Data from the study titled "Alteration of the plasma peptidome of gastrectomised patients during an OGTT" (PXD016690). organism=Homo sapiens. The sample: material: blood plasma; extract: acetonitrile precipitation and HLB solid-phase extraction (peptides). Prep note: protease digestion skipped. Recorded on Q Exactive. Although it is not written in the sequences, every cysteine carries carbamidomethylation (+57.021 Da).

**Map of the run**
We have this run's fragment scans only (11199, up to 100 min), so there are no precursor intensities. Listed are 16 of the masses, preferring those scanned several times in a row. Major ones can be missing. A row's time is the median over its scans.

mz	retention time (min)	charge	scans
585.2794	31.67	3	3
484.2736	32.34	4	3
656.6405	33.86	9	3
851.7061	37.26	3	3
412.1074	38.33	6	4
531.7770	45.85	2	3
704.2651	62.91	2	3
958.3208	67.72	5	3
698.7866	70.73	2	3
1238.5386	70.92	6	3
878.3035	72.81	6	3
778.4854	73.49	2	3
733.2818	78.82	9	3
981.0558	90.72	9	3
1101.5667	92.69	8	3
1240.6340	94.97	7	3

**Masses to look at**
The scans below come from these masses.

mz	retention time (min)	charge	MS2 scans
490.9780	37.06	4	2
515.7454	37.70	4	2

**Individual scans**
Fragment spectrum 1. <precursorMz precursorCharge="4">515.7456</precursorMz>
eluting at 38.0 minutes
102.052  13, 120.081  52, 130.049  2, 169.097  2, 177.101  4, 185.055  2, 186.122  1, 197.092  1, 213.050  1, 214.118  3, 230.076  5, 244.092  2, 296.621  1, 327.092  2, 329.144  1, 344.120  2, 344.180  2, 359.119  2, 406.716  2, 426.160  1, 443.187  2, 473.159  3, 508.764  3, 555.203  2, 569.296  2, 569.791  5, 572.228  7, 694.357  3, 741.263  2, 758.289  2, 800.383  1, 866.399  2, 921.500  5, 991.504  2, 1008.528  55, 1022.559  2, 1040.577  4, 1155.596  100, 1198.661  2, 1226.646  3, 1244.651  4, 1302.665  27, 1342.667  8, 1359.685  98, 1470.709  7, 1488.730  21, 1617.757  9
Matched peaks:
y3: 344.180
y6: 694.357
y8: 921.500
y9: 1008.528
y10: 1155.596
y11: 1302.665
y12: 1359.685
y13: 1488.730
y14: 1617.757
b2: 214.118
b3: 329.144
b4: 443.187
b5: 572.228
b7: 758.289
y9-NH3: 991.504
y10-H2O²⁺: 569.296
y10-NH3²⁺: 569.791
y12-NH3: 1342.667
y13-H2O: 1470.709
y14-H2O²⁺: 800.383
b2-NH3: 197.092
b4-NH3: 426.160
b5-NH3: 555.203
b7-NH3: 741.263
a2: 186.122
int ND: 230.076
int NE: 244.092
int NDN: 344.120
int DNE: 359.119
int NDNE: 473.159
immonium F: 120.081
Proposed peptide: VNDNEEGFFSARGHRPLD (0.99)

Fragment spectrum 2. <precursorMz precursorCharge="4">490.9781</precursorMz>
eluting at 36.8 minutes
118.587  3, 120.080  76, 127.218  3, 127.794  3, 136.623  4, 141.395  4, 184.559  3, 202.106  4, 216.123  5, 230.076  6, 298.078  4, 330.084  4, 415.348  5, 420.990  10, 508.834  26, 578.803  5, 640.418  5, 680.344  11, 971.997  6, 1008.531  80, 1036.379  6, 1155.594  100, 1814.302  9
Compared with scan 1, this peptide measures about 99.07 Da lighter. The peaks in common include scan 1's y9 and y10. Shifted by that mass: scan 1's b3 to 230.076 (b2 here).
Matched peaks:
y9: 1008.531
y10: 1155.594
y12²⁺: 680.344
b2: 230.076
immonium F: 120.080
Proposed peptide: NDNEEGFFSARGHRPLD (0.90)

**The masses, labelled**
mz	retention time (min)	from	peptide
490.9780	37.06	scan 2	NDNEEGFFSARGHRPLD
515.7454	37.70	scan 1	VNDNEEGFFSARGHRPLD